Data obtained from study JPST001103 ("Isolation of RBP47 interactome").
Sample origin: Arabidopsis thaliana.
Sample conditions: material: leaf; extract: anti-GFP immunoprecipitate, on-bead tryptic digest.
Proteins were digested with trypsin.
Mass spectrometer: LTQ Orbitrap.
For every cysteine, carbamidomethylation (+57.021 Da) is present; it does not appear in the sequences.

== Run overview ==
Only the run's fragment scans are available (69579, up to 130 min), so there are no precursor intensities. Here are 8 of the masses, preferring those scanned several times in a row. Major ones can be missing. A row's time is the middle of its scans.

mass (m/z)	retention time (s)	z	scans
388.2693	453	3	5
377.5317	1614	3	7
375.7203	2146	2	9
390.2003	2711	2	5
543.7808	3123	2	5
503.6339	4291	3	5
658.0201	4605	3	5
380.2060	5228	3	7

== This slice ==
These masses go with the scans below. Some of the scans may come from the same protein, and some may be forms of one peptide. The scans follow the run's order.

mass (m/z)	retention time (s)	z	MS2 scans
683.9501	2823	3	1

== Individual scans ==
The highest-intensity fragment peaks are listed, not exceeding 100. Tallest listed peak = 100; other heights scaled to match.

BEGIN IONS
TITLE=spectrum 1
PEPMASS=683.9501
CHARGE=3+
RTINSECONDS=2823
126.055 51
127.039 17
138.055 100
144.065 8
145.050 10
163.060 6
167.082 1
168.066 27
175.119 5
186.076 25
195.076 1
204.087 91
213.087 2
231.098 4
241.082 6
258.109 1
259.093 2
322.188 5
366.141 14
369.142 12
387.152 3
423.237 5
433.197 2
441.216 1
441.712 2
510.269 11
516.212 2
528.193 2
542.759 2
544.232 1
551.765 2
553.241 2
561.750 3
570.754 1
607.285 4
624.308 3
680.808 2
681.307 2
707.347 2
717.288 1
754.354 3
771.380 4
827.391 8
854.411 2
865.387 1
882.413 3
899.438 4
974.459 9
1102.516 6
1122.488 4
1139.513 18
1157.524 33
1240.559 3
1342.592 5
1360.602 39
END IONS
Labelled peaks: 175.119 y1, 322.188 y2, 423.237 y3, 510.269 y4, 624.308 y5, 771.380 y6, 899.438 y7, 259.093 b2, 387.152 b3, 607.285 y5-NH3, 754.354 y6-NH3, 882.413 y7-NH3, 441.216 y7-H2O++, 441.712 y7-NH3++, 241.082 b2-H2O, 369.142 b3-H2O, 516.212 b4-H2O, 717.288 b6-H2O, 231.098 a2, 138.055 oxonium HexNAc fragment, 144.065 oxonium HexNAc fragment, 168.066 oxonium HexNAc-2H2O, 186.076 oxonium HexNAc-H2O, 204.087 oxonium HexNAc, 366.141 oxonium HexHexNAc, 528.193 oxonium Hex2HexNAc, 680.808 Y1++, 1157.524 Y0, 1360.602 Y1, 258.109 int EQ, 681.307 Y1++ isotope
Assignment: EEQFN[+892.3172]STFR
Conf.: very likely, 90%

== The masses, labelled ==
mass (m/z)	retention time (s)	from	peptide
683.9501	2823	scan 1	EEQFN[+892.3172]STFR